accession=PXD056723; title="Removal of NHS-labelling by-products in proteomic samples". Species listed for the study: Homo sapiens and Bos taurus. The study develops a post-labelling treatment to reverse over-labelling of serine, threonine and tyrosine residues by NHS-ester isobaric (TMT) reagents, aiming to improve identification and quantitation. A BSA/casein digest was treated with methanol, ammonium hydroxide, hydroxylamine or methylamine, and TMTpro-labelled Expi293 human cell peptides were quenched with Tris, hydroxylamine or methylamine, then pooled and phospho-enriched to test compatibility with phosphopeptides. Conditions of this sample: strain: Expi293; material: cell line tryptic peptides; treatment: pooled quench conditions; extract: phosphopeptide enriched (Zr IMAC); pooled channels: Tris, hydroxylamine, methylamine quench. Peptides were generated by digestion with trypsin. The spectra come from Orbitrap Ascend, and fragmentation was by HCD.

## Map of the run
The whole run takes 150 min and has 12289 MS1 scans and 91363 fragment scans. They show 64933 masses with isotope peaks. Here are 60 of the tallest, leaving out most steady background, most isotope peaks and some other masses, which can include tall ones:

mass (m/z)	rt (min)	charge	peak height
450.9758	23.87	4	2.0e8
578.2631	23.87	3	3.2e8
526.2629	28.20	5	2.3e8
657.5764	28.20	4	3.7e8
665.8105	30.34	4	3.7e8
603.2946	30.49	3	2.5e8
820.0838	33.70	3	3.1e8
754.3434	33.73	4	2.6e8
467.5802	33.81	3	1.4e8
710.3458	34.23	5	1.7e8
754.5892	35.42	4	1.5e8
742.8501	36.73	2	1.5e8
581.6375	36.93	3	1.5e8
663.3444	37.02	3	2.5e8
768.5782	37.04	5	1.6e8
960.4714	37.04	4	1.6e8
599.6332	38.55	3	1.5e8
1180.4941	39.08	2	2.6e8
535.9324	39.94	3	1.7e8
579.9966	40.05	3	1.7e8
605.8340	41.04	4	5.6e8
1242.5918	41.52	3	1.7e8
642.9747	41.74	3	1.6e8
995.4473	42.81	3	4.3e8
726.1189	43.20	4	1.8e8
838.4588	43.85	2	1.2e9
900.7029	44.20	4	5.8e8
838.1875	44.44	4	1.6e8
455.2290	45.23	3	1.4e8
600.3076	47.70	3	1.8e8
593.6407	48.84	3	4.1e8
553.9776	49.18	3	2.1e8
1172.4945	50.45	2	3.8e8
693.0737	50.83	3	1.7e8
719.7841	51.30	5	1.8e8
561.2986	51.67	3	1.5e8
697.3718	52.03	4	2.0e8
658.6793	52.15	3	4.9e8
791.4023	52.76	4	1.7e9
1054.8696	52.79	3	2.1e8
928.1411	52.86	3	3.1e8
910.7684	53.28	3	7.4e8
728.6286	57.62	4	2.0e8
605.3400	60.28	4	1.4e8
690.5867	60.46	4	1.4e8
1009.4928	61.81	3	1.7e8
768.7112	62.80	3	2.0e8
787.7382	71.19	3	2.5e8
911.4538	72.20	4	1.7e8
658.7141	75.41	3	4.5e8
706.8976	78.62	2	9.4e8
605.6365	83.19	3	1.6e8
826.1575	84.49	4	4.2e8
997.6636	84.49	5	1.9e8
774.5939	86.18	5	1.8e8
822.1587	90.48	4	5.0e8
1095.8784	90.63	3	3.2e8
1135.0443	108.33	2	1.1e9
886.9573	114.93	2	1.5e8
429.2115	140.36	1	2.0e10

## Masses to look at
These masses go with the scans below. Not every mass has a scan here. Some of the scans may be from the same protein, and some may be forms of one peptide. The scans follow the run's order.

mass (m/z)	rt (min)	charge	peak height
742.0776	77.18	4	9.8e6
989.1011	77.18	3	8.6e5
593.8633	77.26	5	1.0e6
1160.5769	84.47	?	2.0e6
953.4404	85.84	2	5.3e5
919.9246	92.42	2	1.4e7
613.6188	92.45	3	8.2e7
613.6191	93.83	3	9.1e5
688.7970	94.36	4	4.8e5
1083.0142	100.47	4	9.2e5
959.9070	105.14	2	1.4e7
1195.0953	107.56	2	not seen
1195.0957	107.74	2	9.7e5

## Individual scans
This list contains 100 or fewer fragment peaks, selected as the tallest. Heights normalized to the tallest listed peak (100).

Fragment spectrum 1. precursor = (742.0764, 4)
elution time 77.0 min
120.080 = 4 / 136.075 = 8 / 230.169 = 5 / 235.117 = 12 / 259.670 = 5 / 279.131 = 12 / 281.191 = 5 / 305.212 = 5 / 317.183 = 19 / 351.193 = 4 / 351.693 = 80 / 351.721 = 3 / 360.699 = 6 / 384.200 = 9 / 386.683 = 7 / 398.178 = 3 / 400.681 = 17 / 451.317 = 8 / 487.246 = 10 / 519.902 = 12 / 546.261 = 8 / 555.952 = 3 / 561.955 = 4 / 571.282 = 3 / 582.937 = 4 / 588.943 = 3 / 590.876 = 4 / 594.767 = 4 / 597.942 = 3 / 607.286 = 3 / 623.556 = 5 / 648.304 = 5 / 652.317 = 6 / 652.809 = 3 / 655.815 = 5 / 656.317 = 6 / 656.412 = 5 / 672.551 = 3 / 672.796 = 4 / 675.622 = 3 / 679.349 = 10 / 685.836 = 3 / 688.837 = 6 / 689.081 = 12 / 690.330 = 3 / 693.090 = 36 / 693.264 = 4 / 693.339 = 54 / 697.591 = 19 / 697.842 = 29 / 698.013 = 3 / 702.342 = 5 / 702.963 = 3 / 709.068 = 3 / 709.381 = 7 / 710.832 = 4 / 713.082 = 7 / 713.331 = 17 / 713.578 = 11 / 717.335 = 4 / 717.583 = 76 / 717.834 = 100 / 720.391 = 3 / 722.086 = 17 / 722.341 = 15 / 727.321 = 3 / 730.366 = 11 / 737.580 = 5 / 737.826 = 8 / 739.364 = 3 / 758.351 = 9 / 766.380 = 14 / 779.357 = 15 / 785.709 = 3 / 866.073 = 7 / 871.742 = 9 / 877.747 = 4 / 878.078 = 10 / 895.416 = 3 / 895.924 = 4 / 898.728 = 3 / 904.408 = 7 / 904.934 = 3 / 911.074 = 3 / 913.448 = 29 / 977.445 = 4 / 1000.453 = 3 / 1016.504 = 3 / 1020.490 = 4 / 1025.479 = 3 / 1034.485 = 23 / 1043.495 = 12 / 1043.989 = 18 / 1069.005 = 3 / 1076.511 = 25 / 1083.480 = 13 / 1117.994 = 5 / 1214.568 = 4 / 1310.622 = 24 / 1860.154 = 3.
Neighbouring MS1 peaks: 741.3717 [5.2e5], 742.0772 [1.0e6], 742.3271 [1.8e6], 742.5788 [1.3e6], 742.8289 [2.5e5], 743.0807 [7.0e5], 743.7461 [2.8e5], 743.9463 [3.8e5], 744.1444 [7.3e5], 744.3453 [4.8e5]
Putative peptide: (tmtpro)-GRDS(ph)PYQSRGS(ph)PHYFSPFRPY
Match probability: 80%
Close rivals: (tmtpro)-GRDS(ph)PYQS(ph)RGSPHYFSPFRPY 15%
Identified fragments, taking the likeliest candidate: y2 +PY = 279.131 | y5 +PFR = 679.349 | y6 +S = 766.380 | y7 +F = 913.448 | y8 +Y = 1076.511 | y9 2+ +H = 607.286 | y10 +P = 1310.622 | y10 2+ = 655.815 | y17 2+ = 1083.480 | b2 2+ +(tmtpro)-GR = 259.670 | b3 2+ +D = 317.183 | b4 2+ +S(ph) = 400.681 | b7 2+ +PYQ = 594.767 | y11-H3PO4 2+ = 690.330 | y17-H3PO4 2+ = 1034.485 | y18-H3PO4 2+ = 1117.994 | b4-H3PO4 2+ = 351.693 | b11-H3PO4 2+ = 779.357 | precursor-H3PO4 4+ = 717.583 | precursor-H2O 4+ = 737.580 | precursor-NH3 4+ = 737.826 | int PHY = 398.178 | imm. F = 120.080 | imm. Y = 136.075 | cleaved tag = 305.212 | y10 2+ isotope = 656.317 | precursor-H3PO4 4+ isotope = 717.834

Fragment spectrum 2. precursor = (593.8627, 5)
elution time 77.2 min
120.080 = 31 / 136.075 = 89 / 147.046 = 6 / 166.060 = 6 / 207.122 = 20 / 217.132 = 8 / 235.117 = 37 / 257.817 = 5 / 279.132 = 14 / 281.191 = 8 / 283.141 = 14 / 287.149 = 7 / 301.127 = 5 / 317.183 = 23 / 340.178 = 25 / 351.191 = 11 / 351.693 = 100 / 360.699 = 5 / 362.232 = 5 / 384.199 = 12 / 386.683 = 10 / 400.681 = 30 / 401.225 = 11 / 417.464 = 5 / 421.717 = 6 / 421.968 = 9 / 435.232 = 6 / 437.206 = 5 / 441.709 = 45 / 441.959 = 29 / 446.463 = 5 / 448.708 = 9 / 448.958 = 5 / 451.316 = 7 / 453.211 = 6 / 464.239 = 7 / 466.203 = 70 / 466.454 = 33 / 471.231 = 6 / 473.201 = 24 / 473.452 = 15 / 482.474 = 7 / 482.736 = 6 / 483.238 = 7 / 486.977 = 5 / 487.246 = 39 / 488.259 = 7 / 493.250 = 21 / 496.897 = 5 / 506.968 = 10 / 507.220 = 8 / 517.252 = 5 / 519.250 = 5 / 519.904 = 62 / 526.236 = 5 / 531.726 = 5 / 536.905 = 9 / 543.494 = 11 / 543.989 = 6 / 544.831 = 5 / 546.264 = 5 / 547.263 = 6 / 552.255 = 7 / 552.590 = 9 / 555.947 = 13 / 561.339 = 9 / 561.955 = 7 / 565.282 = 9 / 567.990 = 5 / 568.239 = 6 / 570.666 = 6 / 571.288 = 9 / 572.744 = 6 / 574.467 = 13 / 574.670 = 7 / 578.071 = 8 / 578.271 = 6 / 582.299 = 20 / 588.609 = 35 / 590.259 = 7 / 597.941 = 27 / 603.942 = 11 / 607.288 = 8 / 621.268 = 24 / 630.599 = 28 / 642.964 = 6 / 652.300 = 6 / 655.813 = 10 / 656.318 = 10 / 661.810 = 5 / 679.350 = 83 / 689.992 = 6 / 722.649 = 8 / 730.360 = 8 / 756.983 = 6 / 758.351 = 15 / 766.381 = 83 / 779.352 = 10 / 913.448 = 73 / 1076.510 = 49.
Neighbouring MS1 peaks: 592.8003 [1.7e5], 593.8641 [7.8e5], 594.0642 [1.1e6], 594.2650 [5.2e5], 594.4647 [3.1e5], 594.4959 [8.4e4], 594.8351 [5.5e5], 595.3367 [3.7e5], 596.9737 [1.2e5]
Putative peptide: (tmtpro)-GRDS(ph)PYQSRGS(ph)PHYFSPFRPY
Match probability: 60%
Close rivals: (tmtpro)-GRDS(ph)PYQS(ph)RGSPHYFSPFRPY 30%; (tmtpro)-GRDS(ph)PY(ph)QSRGSPHYFSPFRPY 10%
Identified fragments, taking the likeliest candidate: y2 +PY = 279.132 | y3 +R = 435.232 | y4 +F = 582.299 | y5 +P = 679.350 | y5 2+ = 340.178 | y6 +S = 766.381 | y7 +F = 913.448 | y8 +Y = 1076.510 | y9 2+ +H = 607.288 | y10 2+ +P = 655.813 | y17 3+ = 722.649 | b1 +(tmtpro)-G = 362.232 | b3 2+ +RD = 317.183 | b4 2+ +S(ph) = 400.681 | b10 3+ = 496.897 | b13 3+ +S(ph)PH = 630.599 | y4-NH3 2+ = 283.141 | b4-H3PO4 2+ = 351.693 | b11-H3PO4 2+ = 779.352 | precursor-H2O 5+ = 590.259 | int PH-CO = 207.122 | int PH = 235.117 | int HY = 301.127 | int PFR = 401.225 | int SPFR = 488.259 | imm. F = 120.080 | imm. Y = 136.075 | y10 2+ isotope = 656.318

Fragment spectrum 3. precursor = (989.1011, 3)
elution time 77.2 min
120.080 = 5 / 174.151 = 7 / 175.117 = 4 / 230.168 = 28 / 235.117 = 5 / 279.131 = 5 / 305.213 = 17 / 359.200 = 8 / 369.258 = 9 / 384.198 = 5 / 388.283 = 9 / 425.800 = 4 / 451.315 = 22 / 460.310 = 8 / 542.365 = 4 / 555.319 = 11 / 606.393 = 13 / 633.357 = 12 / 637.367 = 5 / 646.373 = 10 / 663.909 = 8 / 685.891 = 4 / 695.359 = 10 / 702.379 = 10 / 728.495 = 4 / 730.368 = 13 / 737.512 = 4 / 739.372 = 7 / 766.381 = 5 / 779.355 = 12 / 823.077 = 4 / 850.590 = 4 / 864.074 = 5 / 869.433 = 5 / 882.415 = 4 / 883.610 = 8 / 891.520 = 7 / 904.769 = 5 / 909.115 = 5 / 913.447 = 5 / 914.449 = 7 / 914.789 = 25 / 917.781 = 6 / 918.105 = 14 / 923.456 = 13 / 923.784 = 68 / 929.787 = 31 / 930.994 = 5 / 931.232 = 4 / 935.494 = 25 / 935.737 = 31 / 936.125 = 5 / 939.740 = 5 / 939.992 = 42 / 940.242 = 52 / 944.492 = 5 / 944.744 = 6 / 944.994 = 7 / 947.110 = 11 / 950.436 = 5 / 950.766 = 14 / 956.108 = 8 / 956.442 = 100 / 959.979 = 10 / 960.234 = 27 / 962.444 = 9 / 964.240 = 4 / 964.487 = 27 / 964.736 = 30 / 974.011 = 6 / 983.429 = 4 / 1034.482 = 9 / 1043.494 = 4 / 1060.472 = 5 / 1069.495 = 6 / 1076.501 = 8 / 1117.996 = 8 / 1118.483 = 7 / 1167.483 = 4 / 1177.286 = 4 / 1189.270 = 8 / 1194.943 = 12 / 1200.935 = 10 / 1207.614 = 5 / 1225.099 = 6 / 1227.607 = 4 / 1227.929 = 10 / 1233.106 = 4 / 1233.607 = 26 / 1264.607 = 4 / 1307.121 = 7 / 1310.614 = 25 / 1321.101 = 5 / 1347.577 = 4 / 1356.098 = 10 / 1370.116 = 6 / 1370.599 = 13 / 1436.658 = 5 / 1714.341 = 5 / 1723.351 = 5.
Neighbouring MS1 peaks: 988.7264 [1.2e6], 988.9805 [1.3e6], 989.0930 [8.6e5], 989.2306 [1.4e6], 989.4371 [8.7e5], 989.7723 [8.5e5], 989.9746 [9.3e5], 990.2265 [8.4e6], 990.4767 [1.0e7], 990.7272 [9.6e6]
Putative peptide: (tmtpro)-GRDS(ph)PYQSRGS(ph)PHYFSPFRPY
Match probability: 80%
Close rivals: (tmtpro)-GRDS(ph)PYQS(ph)RGSPHYFSPFRPY 5%
Identified fragments, taking the likeliest candidate: y2 +PY = 279.131 | y6 = 766.381 | y7 +F = 913.447 | y8 +Y = 1076.501 | y10 +PH = 1310.614 | b3 +(tmtpro)-GRD = 633.357 | b6 +S(ph)PY = 1060.472 | y12-H3PO4 = 1436.658 | y17-H3PO4 2+ = 1034.482 | b4-H3PO4 = 702.379 | b11-H3PO4 2+ = 779.355 | precursor-H3PO4 3+ = 956.442 | precursor-NH3 3+ = 983.429 | imm. F = 120.080 | cleaved tag = 305.213

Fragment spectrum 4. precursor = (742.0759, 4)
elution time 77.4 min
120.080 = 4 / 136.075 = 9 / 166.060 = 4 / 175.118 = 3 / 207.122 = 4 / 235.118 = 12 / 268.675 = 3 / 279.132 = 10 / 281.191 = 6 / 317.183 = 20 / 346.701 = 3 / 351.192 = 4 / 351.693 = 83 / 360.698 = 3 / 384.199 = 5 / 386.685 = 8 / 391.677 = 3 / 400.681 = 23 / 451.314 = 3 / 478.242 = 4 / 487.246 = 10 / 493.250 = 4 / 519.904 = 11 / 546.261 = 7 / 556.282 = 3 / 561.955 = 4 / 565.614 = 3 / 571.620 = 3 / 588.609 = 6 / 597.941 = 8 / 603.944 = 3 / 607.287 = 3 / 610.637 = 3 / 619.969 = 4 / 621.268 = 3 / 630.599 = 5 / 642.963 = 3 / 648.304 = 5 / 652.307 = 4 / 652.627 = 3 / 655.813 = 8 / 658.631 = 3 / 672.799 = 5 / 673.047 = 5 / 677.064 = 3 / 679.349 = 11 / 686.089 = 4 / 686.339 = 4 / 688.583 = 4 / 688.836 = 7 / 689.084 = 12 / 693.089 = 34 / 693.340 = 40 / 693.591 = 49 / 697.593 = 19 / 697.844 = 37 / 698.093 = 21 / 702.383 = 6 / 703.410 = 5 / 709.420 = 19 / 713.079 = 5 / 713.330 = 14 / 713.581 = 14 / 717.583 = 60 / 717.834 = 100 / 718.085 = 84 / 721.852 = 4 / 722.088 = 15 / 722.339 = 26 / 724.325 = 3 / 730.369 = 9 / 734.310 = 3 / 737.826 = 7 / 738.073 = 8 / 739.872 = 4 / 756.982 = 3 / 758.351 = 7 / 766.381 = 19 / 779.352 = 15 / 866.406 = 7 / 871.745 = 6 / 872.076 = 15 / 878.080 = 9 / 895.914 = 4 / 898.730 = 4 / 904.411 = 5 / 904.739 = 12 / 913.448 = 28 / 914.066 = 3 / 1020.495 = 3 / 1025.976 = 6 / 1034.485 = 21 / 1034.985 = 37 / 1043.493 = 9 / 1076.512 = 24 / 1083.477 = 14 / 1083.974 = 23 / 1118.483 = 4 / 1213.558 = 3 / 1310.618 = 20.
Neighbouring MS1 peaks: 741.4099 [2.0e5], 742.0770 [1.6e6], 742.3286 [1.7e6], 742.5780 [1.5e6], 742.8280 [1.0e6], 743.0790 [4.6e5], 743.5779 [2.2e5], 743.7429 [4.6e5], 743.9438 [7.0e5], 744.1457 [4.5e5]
Putative peptide: (tmtpro)-GRDS(ph)PYQSRGS(ph)PHYFSPFRPY
Match probability: 65%
Close rivals: (tmtpro)-GRDS(ph)PYQS(ph)RGSPHYFSPFRPY 25%
Identified fragments, taking the likeliest candidate: y2 +PY = 279.132 | y5 +PFR = 679.349 | y6 +S = 766.381 | y7 +F = 913.448 | y8 +Y = 1076.512 | y9 +H = 1213.558 | y9 2+ = 607.287 | y10 +P = 1310.618 | y10 2+ = 655.813 | y17 2+ = 1083.477 | b3 2+ +(tmtpro)-GRD = 317.183 | b4 2+ +S(ph) = 400.681 | b13 3+ = 630.599 | y17-H3PO4 2+ = 1034.485 | b4-H3PO4 = 702.383 | b4-H3PO4 2+ = 351.693 | b4-H2O 2+ = 391.677 | b11-H3PO4 2+ = 779.352 | precursor-H3PO4 4+ = 717.583 | precursor-NH3 4+ = 737.826 | imm. F = 120.080 | imm. Y = 136.075 | precursor-H3PO4 4+ isotope = 717.834 | precursor-H3PO4 4+ 2nd isotope = 718.085 | precursor-NH3 4+ isotope = 738.073 | y17-H3PO4 2+ isotope = 1034.985 | y17 2+ isotope = 1083.974

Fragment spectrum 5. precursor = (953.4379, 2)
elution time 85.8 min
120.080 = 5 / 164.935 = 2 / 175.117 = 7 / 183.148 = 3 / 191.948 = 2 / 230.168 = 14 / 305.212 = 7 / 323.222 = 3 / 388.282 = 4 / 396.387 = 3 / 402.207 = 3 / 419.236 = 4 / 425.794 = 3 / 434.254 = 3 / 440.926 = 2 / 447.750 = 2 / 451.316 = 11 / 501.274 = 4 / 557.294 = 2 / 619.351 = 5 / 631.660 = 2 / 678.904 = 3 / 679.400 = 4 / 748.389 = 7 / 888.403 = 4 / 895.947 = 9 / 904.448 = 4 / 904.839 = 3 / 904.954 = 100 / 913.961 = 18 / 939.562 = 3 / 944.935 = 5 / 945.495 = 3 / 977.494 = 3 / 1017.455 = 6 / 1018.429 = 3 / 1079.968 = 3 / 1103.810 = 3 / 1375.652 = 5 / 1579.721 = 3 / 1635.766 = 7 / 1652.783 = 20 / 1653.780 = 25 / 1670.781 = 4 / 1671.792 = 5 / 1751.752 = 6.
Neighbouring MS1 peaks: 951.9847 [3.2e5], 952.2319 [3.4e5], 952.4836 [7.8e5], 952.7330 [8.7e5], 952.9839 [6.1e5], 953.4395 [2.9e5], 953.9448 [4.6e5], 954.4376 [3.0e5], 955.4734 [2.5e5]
Putative peptide: (tmtpro)-ESQNS(ph)LDESLPFR
Match probability: 65%
Close rivals: (tmtpro)-ES(ph)QNSLDESLPFR 20%
Identified fragments, taking the likeliest candidate: y1 +R = 175.117 | y3 +PF = 419.236 | y5 +SL = 619.351 | y6 +E = 748.389 | b1 +(tmtpro)-E = 434.254 | y3-NH3 = 402.207 | b6-H3PO4 = 945.495 | precursor-H3PO4 2+ = 904.448 | precursor-NH3 2+ = 944.935 | imm. F = 120.080 | cleaved tag = 305.212

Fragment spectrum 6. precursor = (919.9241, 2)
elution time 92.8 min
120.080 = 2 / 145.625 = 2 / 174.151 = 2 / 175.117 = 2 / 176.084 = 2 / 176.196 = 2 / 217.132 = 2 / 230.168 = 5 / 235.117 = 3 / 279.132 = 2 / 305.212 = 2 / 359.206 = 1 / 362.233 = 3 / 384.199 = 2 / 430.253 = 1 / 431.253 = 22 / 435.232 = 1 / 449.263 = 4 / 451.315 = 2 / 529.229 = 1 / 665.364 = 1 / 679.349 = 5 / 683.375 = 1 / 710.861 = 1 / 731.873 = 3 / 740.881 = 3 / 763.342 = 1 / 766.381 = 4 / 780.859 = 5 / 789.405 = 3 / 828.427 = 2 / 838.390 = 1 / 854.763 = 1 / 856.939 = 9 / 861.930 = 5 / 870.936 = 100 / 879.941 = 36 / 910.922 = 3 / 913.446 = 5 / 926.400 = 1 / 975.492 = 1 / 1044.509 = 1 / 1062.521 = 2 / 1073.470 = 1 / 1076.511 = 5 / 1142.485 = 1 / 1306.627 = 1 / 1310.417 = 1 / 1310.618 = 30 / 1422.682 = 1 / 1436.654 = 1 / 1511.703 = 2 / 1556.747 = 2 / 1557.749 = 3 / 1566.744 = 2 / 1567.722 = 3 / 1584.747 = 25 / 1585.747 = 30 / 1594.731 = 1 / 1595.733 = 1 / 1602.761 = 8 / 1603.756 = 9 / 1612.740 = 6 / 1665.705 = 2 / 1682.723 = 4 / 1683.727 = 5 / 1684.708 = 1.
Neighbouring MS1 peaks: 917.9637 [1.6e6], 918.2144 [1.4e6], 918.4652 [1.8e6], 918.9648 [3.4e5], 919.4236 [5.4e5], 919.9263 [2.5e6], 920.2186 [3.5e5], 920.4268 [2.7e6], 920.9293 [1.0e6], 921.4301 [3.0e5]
Putative peptide: (tmtpro)-GS(ph)PHYFSPFRPY
Match probability: 99%
Identified fragments: y2 +PY = 279.132 | y3 +R = 435.232 | y5 +PF = 679.349 | y6 +S = 766.381 | y7 +F = 913.446 | y8 +Y = 1076.511 | y10 +PH = 1310.618 | b1 +(tmtpro)-G = 362.233 | b2 +S(ph) = 529.229 | b4 +PH = 763.342 | b5 +Y = 926.400 | b6 +F = 1073.470 | b10 2+ = 780.859 | b2-H3PO4 = 431.253 | b4-H3PO4 = 665.364 | b5-H3PO4 = 828.427 | b6-H3PO4 = 975.492 | b7-H3PO4 = 1062.521 | b7-H2O = 1142.485 | b10-H3PO4 2+ = 731.873 | precursor-H3PO4 2+ = 870.936 | precursor-H2O 2+ = 910.922 | int PH = 235.117 | imm. F = 120.080 | cleaved tag = 305.212

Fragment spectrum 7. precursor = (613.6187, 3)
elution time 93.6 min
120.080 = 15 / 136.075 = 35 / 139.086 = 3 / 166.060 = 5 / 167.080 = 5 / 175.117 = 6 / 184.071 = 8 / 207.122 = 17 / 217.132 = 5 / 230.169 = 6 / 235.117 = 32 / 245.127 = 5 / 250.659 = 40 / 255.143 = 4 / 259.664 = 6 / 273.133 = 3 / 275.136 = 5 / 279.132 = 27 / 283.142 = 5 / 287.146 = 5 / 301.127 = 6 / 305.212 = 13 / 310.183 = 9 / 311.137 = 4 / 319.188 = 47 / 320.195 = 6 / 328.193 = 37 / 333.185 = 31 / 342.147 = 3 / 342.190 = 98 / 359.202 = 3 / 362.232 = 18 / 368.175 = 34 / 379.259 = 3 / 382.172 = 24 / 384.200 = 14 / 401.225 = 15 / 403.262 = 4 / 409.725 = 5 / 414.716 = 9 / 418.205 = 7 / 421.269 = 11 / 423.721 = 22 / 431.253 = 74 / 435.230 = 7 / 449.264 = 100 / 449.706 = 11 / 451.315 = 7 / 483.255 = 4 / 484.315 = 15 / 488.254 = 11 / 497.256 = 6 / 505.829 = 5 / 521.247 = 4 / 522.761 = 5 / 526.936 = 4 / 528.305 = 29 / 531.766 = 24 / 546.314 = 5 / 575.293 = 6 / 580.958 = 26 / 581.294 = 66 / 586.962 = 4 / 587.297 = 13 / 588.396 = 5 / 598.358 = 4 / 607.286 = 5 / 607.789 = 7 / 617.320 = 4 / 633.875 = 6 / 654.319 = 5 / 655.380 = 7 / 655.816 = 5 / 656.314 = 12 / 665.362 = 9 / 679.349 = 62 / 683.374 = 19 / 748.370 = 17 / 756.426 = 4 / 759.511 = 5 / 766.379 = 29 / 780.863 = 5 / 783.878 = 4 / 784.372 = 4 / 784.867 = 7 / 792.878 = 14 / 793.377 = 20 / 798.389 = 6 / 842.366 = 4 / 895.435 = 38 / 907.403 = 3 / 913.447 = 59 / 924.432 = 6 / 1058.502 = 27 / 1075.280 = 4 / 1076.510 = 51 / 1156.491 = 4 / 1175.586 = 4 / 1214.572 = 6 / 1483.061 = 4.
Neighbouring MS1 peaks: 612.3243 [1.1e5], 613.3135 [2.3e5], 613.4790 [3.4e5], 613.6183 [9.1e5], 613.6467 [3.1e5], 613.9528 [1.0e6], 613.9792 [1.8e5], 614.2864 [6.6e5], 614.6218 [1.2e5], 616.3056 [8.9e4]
The same neutral mass as scan 6, in a different charge state. A modification may sit on another residue here, which would move the fragments between the two sites. Recurring here: scan 6's b1, b10 2+, y2, y3 and y5.
Putative peptide: (tmtpro)-GSPHYFS(ph)PFRPY
Match probability: 50%
Close rivals: (tmtpro)-GS(ph)PHYFSPFRPY 45%
Identified fragments, taking the likeliest candidate: y2 +PY = 279.132 | y3 +R = 435.230 | y5 +PF = 679.349 | b1 +(tmtpro)-G = 362.232 | b2 +S = 449.264 | b3 +P = 546.314 | b4 +H = 683.374 | b4 2+ = 342.190 | b5 2+ +Y = 423.721 | b6 2+ +F = 497.256 | b10 2+ = 780.863 | y3-NH3 = 418.205 | y4-NH3 2+ = 283.142 | y6-H3PO4 = 748.370 | y7-H3PO4 = 895.435 | y8-H3PO4 = 1058.502 | b2-H2O = 431.253 | b3-H2O = 528.305 | b4-H2O = 665.362 | b4-H2O 2+ = 333.185 | b5-H2O 2+ = 414.716 | b6-H2O 2+ = 488.254 | b7-H3PO4 2+ = 531.766 | a2 = 421.269 | a4 = 655.380 | precursor-H3PO4 3+ = 580.958 | int PH-CO = 207.122 | int PF-CO = 217.132 | int PH = 235.117 | int PF = 245.127 | int HY-CO = 273.133 | int HY = 301.127 | int YF = 311.137 | int PFR = 401.225 | imm. F = 120.080 | imm. Y = 136.075 | cleaved tag = 305.212

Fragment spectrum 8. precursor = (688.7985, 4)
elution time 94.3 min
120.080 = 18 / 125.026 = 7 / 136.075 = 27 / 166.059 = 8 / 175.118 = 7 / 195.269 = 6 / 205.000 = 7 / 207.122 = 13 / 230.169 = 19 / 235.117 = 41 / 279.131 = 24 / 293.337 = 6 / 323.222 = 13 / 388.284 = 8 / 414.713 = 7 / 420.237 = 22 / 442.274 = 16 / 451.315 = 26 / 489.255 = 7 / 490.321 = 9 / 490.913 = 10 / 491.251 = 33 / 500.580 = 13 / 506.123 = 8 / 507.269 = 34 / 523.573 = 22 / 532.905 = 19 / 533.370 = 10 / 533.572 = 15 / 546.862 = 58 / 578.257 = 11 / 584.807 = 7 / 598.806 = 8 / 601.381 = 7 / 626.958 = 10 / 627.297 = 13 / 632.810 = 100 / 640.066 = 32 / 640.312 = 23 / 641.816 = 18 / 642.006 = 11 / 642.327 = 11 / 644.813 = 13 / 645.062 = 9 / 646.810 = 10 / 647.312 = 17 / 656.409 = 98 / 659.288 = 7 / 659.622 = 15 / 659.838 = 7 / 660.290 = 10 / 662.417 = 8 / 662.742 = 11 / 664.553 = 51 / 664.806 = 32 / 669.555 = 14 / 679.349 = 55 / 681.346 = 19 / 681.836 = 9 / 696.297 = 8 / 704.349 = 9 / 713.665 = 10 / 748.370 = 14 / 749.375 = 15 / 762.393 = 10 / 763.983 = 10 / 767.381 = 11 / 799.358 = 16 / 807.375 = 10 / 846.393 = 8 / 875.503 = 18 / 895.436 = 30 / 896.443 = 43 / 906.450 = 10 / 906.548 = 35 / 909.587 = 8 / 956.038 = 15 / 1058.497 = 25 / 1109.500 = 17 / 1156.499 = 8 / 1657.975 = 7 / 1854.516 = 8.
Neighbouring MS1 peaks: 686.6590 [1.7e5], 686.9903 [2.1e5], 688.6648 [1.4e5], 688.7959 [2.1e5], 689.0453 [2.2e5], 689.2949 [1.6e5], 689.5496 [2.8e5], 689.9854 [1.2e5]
Putative peptide: (tmtpro)-DSPYQSRGS(ph)PHYFS(ph)PFRPY
Match probability: 80%
Close rivals: (tmtpro)-DSPYQS(ph)RGSPHYFS(ph)PFRPY 10%; (tmtpro)-DS(ph)PYQSRGSPHYFS(ph)PFRPY 5%
Identified fragments, taking the likeliest candidate: y2 +PY = 279.131 | y5 +PFR = 679.349 | b1 +(tmtpro)-D = 420.237 | b2 +S = 507.269 | b4 +PY = 767.381 | b5 +Q = 895.436 | b11 3+ = 532.905 | y6-H3PO4 = 748.370 | y8-H3PO4 = 1058.497 | y10-H3PO4 2+ = 646.810 | b2-H2O = 489.255 | b4-H2O = 749.375 | b9-H3PO4 2+ = 632.810 | imm. F = 120.080 | imm. Y = 136.075

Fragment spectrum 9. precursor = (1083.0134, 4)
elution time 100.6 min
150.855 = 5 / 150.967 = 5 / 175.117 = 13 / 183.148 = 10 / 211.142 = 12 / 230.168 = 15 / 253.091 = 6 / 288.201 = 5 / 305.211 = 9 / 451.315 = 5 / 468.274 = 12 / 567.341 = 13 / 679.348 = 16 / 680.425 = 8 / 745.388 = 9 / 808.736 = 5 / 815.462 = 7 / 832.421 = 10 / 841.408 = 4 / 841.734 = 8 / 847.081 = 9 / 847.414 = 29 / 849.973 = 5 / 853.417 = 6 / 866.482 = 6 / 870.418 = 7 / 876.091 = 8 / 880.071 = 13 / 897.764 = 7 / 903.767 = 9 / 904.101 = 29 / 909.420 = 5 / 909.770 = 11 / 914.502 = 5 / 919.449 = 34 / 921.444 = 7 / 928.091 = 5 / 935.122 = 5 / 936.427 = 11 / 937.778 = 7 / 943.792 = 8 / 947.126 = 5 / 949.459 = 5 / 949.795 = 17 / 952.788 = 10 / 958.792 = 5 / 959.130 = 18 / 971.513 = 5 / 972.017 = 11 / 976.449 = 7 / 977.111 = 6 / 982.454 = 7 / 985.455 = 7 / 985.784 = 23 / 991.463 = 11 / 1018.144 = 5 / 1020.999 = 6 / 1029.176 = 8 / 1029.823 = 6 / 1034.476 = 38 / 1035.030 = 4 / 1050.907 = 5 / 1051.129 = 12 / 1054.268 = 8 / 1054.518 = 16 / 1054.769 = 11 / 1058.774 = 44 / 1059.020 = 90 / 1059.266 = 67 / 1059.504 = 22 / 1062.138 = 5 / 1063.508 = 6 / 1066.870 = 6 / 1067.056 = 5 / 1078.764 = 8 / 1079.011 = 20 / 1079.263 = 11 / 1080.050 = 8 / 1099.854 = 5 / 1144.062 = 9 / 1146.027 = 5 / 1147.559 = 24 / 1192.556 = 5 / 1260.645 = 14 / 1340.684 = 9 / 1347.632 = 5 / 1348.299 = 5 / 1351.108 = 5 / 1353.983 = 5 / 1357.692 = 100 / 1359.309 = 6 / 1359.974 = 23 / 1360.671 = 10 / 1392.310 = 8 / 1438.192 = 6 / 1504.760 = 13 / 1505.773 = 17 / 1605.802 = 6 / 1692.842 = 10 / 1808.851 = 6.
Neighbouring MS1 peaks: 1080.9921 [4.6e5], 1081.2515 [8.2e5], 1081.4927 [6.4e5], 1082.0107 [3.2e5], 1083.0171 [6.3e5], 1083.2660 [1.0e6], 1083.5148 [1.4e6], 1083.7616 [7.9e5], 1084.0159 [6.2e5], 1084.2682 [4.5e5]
Putative peptide: (tmtpro)-YVLGEETTK(tmtpro)S(ph)QDSEEHDSTFPLIDSSSQNQIR
Match probability: 75%
Close rivals: (tmtpro)-YVLGEET(ph)TK(tmtpro)SQDSEEHDSTFPLIDSSSQNQIR 15%; (tmtpro)-YVLGEETT(ph)K(tmtpro)SQDSEEHDSTFPLIDSSSQNQIR 5%
Identified fragments, taking the likeliest candidate: y1 +R = 175.117 | y2 +I = 288.201 | y6 = 745.388 | y7 +S = 832.421 | y8 +S = 919.449 | y9 +D = 1034.476 | y10 +I = 1147.559 | y11 +L = 1260.645 | y12 +P = 1357.692 | y12 2+ = 679.348 | y13 +F = 1504.760 | y14 +T = 1605.802 | y15 +S = 1692.842 | b1 +(tmtpro)-Y = 468.274 | b2 +V = 567.341 | b3 +L = 680.425 | b5 +GE = 866.482 | b9 2+ = 815.462 | b20 3+ = 991.463 | y12-NH3 = 1340.684 | b10-H3PO4 2+ = 849.973 | b12-H3PO4 2+ = 971.513 | b15-H3PO4 2+ = 1144.062 | precursor-NH3 4+ = 1078.764 | cleaved tag = 305.211 | b12-H3PO4 2+ isotope = 972.017 | precursor-NH3 4+ isotope = 1079.011 | precursor-NH3 4+ 2nd isotope = 1079.263 | y13 isotope = 1505.773

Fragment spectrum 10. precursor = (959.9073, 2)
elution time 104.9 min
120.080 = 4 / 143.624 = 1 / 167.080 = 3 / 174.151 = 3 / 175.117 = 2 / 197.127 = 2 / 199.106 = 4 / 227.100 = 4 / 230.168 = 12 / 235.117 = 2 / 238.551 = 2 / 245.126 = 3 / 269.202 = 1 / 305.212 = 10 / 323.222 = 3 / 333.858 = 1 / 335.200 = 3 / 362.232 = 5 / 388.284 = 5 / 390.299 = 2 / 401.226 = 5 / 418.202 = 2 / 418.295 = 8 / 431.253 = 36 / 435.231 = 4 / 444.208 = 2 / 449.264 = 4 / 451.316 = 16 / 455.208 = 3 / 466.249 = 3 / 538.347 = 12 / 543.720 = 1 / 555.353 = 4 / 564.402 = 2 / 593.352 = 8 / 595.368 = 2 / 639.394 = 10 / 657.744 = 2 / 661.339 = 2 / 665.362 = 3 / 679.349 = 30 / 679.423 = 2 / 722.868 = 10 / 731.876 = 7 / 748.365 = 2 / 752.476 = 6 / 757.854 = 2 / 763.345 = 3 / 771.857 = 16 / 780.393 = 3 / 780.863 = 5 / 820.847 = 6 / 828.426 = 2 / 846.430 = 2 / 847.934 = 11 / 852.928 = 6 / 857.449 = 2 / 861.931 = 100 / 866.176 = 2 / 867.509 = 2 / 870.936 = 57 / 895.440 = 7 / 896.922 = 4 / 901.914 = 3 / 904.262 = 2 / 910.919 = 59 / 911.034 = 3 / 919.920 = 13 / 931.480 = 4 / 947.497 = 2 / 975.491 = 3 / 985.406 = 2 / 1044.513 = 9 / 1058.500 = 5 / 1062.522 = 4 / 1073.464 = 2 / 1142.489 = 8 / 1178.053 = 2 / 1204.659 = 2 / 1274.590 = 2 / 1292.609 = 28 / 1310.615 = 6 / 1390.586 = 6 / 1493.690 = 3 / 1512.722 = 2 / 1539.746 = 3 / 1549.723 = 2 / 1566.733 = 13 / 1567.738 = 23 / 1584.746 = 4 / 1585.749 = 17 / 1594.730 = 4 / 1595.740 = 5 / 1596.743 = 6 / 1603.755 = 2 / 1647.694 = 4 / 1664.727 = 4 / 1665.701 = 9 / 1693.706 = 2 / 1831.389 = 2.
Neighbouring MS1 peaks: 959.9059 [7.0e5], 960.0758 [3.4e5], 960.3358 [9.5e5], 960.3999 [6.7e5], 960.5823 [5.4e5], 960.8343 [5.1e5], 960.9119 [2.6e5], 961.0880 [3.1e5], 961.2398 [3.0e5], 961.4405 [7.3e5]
Compared with scan 6, the neutral mass is about 79.97 Da heavier. Recurring here: that scan's b1, b4, b6, y3 and y5. Moved by the same mass, divided by the ion's charge: scan 6's b10 2+ to 820.847, y10 to 1390.586.
Putative peptide: (tmtpro)-GS(ph)PHYFS(ph)PFRPY
Match probability: 99%
Identified fragments: y3 +RPY = 435.231 | y5 +PF = 679.349 | y10 = 1390.586 | b1 +(tmtpro)-G = 362.232 | b4 +S(ph)PH = 763.345 | b6 +YF = 1073.464 | b10 2+ = 820.847 | y3-NH3 = 418.202 | y6-H3PO4 = 748.365 | y7-H3PO4 = 895.440 | y8-H3PO4 = 1058.500 | y10-H3PO4 = 1292.609 | b2-H3PO4 = 431.253 | b4-H3PO4 = 665.362 | b5-H3PO4 = 828.426 | b6-H3PO4 = 975.491 | b7-H3PO4 = 1142.489 | b10-H3PO4 2+ = 771.857 | precursor-H3PO4 2+ = 910.919 | int PFR = 401.226 | imm. F = 120.080 | cleaved tag = 305.212

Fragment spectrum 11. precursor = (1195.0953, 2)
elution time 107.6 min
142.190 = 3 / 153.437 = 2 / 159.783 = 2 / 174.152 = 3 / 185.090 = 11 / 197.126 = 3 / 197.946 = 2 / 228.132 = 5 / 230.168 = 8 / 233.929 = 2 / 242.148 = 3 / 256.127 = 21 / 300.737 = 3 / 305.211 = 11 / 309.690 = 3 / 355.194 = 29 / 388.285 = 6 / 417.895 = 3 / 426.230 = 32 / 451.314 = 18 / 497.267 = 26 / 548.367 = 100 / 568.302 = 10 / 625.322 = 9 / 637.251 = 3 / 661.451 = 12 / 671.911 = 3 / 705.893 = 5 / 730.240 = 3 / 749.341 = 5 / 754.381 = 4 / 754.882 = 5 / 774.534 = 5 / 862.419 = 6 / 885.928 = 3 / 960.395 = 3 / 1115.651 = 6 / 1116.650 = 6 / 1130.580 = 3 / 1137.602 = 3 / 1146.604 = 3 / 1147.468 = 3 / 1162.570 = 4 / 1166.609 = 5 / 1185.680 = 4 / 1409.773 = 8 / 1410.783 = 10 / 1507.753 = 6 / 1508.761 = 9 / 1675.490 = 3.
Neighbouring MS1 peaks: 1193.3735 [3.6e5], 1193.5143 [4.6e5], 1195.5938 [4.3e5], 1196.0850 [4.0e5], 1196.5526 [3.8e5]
Putative peptide: (ac)-AAAVAAAGAGEPQS(ph)PDELLPK(tmtpro)
Match probability: 99%
Identified fragments: y1 +K(tmtpro) = 451.314 | y2 +P = 548.367 | y3 +L = 661.451 | y4 +L = 774.534 | y7 +PDE = 1115.651 | y10 +PQS(ph) = 1507.753 | y10 2+ = 754.381 | b2 +(ac)-AA = 185.090 | b3 +A = 256.127 | b4 +V = 355.194 | b5 +A = 426.230 | b6 +A = 497.267 | b7 +A = 568.302 | b8 +G = 625.322 | y10-H3PO4 = 1409.773 | a3 = 228.132 | int AAV = 242.148 | cleaved tag = 305.211 | y10 2+ isotope = 754.882 | y7 isotope = 1116.650 | y10-H3PO4 isotope = 1410.783 | y10 isotope = 1508.761

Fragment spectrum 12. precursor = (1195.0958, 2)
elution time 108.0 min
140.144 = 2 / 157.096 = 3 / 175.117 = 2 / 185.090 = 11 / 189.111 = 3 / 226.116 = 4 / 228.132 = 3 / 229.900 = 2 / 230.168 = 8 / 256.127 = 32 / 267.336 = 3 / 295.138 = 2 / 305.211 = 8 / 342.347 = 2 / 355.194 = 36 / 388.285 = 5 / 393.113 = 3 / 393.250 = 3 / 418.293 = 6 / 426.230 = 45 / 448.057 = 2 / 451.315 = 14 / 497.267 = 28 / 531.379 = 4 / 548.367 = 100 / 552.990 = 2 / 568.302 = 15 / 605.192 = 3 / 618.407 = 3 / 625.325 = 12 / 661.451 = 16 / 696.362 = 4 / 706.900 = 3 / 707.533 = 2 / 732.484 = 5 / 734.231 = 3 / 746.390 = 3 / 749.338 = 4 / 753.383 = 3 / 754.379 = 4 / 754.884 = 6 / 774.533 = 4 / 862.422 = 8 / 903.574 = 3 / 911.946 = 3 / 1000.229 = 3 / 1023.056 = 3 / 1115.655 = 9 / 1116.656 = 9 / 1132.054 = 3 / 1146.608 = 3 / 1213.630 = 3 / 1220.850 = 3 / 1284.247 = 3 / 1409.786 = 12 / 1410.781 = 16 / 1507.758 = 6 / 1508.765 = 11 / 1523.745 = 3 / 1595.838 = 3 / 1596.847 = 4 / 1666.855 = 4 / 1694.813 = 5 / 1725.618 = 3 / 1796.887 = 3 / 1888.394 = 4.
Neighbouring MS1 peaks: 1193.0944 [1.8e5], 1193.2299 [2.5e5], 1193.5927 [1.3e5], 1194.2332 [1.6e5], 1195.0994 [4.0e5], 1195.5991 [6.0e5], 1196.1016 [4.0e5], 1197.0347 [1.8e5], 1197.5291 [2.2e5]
Same precursor as scan 11 and at about the same time. Shared peaks include that scan's b8, y1, y2, y3, y4, y7, y10 and y10 2+.
Putative peptide: (ac)-AAAVAAAGAGEPQS(ph)PDELLPK(tmtpro)
Match probability: 99%
Identified fragments: y1 +K(tmtpro) = 451.315 | y2 +P = 548.367 | y3 +L = 661.451 | y4 +L = 774.533 | y5 +E = 903.574 | y7 +PD = 1115.655 | y10 +PQS(ph) = 1507.758 | y10 2+ = 754.379 | b2 +(ac)-AA = 185.090 | b3 +A = 256.127 | b4 +V = 355.194 | b5 +A = 426.230 | b6 +A = 497.267 | b7 +A = 568.302 | b8 +G = 625.325 | b9 +A = 696.362 | b10 +G = 753.383 | y10-H3PO4 = 1409.786 | y12-H3PO4 = 1595.838 | a2 = 157.096 | a3 = 228.132 | int PQ = 226.116 | int PQS(ph) = 393.113 | int PQS(ph)PD = 605.192 | int PQS(ph)PDE = 734.231 | cleaved tag = 305.211 | y10 2+ isotope = 754.884 | y7 isotope = 1116.656 | y10-H3PO4 isotope = 1410.781 | y10 isotope = 1508.765 | y12-H3PO4 isotope = 1596.847

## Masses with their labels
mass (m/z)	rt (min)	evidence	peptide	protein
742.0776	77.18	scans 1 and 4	(tmtpro)-GRDS(ph)PYQSRGS(ph)PHYFSPFRPY (site uncertain)	SRSF9
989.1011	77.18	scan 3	(tmtpro)-GRDS(ph)PYQSRGS(ph)PHYFSPFRPY (site uncertain)	SRSF9
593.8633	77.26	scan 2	(tmtpro)-GRDS(ph)PYQSRGS(ph)PHYFSPFRPY (site uncertain)	SRSF9
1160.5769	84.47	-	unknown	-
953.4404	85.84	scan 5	(tmtpro)-ESQNS(ph)LDESLPFR (site uncertain)	RPAP2
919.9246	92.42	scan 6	(tmtpro)-GS(ph)PHYFSPFRPY	SRSF9
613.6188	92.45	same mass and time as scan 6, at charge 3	(tmtpro)-GS(ph)PHYFSPFRPY	SRSF9
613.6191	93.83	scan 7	(tmtpro)-GSPHYFS(ph)PFRPY (site uncertain)	SRSF9
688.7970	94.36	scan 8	(tmtpro)-DSPYQSRGS(ph)PHYFS(ph)PFRPY (site uncertain)	SRSF9
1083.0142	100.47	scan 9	(tmtpro)-YVLGEETTK(tmtpro)S(ph)QDSEEHDSTFPLIDSSSQNQIR (site uncertain)	RPAP2
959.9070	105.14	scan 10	(tmtpro)-GS(ph)PHYFS(ph)PFRPY	SRSF9
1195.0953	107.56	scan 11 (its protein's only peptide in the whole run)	(ac)-AAAVAAAGAGEPQS(ph)PDELLPK(tmtpro)	TOMM22 (rests on one peptide)
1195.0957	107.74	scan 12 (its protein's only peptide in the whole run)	(ac)-AAAVAAAGAGEPQS(ph)PDELLPK(tmtpro)	TOMM22 (rests on one peptide)

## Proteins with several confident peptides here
- Scans 1, 2, 3, 4, 6, 7, 8 and 10: 3 peptides of Serine/arginine-rich splicing factor 9 (SRSF9, Q13242). These scans cover residues 201-221 of its 221 residues.
- Scans 5 and 9: 2 peptides of Putative RNA polymerase II subunit B1 CTD phosphatase RPAP2 (RPAP2, Q8IXW5). These scans cover residues 425-437 and 471-502 of its 612 residues.